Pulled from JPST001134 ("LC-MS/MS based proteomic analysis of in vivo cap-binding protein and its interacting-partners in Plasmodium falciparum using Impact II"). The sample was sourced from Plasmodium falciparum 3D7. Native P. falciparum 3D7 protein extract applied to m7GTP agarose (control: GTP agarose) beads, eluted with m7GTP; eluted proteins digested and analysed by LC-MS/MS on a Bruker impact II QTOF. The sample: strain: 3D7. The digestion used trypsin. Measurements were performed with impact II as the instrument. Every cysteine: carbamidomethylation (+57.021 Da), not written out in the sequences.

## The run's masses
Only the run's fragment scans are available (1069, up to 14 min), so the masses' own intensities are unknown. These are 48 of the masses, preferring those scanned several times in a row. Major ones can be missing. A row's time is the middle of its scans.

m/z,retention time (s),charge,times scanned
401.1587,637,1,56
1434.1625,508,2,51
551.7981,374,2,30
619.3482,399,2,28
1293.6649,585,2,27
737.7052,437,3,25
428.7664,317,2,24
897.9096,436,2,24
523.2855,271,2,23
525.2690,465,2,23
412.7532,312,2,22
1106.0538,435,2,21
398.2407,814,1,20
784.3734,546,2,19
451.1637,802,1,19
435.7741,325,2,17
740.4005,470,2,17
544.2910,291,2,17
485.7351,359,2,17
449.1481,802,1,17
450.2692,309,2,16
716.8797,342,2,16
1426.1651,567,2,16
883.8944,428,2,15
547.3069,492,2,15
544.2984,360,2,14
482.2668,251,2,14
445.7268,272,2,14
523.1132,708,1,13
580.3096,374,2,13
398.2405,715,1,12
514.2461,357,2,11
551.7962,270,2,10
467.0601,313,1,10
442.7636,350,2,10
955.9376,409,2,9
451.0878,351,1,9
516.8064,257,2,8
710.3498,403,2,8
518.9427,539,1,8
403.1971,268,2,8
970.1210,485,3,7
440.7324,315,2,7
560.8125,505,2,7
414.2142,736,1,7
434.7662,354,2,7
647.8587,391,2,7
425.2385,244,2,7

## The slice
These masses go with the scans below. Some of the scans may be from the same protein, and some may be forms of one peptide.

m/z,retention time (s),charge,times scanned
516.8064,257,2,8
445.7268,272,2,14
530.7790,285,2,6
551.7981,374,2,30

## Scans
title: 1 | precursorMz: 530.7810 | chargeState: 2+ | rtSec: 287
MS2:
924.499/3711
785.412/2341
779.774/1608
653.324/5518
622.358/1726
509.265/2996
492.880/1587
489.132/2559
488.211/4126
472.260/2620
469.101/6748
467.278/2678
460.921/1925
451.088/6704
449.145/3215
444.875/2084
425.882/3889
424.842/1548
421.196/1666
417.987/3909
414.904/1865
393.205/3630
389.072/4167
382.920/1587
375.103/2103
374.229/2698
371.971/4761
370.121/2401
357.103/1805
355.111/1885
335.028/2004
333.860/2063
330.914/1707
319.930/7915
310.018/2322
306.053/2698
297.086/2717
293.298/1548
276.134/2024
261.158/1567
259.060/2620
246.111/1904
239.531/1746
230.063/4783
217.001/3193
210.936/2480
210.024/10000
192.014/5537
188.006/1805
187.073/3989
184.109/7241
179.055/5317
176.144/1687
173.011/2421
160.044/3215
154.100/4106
Annotated peaks:
261.158	y2 +NK
509.265	y4 +TF
622.358	y5 +L
785.412	y6 +Y
393.205	y6 2+
276.134	b2 +M[+15.9949]K
653.324	b5 +YLT
421.196	b3-H2O
Ranking:
#1 M[+15.9949]KYLTFNK - tentative

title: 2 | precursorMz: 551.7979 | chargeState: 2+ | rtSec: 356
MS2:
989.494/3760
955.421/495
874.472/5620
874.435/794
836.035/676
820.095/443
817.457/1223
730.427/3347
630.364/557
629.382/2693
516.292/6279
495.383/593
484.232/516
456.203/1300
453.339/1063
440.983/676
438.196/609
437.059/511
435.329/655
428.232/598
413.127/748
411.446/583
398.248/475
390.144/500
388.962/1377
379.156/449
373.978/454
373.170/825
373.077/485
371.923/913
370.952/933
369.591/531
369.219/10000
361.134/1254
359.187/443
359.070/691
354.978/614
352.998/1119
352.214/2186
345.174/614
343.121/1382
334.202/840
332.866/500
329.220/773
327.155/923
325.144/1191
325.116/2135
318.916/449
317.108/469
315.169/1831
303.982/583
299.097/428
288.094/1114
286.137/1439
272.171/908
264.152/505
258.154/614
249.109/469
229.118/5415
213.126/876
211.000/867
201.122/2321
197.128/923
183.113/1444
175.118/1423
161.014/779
Annotated peaks:
175.118	y1 +R
272.171	y2 +P
369.219	y3 +P
516.292	y4 +F
629.382	y5 +I
730.427	y6 +T
817.457	y7 +S
874.472	y8 +G
989.494	y9 +D
229.118	b2 +ID
286.137	b3 +G
373.170	b4 +S
456.203	b5-H2O
201.122	a2
345.174	a4
361.134	int(DGST)
Ranking:
#1 IDGSTIFPPR - firm

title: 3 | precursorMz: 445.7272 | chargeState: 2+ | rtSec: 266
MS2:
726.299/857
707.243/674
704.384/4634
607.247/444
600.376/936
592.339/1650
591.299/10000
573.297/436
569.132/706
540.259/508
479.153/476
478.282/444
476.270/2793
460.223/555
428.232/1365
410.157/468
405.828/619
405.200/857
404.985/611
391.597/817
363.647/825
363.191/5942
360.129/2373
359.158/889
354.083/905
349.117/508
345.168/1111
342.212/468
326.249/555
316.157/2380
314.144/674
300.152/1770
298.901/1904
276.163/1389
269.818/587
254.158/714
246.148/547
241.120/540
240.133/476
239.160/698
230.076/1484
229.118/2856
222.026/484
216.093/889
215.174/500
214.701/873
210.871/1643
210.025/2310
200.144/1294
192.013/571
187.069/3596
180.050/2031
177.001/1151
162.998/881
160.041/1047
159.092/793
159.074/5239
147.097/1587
Annotated peaks:
363.191	y3 +SEK
476.270	y4 +L
591.299	y5 +D
704.384	y6 +I
187.069	b2 +DA
300.152	b3 +I
573.297	y5-H2O
159.074	a2
229.118	int(ID)
Ranking:
#1 DAIDLSEK - good

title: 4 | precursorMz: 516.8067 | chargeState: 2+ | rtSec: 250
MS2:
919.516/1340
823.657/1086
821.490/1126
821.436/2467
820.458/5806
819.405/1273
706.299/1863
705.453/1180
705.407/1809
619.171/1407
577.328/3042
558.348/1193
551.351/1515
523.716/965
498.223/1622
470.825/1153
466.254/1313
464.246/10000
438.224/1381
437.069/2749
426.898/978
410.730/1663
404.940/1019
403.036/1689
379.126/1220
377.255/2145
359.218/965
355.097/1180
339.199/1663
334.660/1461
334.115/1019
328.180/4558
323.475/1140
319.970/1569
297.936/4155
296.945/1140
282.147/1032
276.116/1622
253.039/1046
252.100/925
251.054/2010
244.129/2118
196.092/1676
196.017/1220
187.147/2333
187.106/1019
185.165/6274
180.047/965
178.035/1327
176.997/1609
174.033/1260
Annotated peaks:
464.246	y4
577.328	y5 +L
820.458	y7 +DK
410.730	y7 2+
919.516	y8 +V
551.351	b5-H2O
185.165	a2
Ranking:
#1 LVDKLSTTR - good

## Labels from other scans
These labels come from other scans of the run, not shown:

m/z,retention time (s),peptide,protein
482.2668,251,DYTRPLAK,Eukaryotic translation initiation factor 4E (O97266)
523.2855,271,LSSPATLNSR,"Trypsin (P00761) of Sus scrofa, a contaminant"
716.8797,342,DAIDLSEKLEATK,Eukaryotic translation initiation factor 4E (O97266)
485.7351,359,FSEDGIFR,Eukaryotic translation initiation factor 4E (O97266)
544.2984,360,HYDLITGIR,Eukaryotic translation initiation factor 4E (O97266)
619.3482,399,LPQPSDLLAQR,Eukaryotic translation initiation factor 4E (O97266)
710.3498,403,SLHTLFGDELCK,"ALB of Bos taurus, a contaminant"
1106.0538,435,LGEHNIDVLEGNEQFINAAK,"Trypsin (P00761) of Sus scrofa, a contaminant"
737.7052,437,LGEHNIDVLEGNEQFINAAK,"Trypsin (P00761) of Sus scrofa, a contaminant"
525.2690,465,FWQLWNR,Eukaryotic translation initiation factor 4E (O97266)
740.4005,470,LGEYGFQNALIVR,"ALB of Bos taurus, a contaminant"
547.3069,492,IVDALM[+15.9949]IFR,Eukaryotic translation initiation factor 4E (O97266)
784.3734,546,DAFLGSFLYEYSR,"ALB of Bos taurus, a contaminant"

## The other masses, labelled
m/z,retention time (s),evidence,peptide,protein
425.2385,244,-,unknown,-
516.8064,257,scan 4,LVDKLSTTR,Eukaryotic translation initiation factor 4E (O97266)
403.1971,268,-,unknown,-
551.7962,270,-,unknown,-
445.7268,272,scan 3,DAIDLSEK,Eukaryotic translation initiation factor 4E (O97266)
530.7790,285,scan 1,M[+15.9949]KYLTFNK (uncertain),"Eukaryotic translation initiation factor 4E (O97266), if the peptide is right"
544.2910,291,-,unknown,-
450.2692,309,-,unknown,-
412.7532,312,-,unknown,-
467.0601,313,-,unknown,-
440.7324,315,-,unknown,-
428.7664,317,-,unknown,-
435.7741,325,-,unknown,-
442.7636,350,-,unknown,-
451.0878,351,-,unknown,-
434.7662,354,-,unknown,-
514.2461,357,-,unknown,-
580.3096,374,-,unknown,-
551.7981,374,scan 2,IDGSTIFPPR,Eukaryotic translation initiation factor 4E (O97266)
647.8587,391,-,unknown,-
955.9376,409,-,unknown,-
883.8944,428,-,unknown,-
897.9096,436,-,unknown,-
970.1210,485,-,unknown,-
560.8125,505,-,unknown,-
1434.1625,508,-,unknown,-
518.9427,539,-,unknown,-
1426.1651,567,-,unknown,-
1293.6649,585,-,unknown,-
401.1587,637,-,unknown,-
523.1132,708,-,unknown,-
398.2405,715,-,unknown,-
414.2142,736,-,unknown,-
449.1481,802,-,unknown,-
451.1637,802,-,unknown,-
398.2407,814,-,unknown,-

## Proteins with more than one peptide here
- Scans 2, 3 and 4: 3 peptides of Eukaryotic translation initiation factor 4E (PF3D7_0315100, O97266). These scans cover residues 12-19, 167-175 and 209-218 of its 227 residues. Scan 1 may belong here too.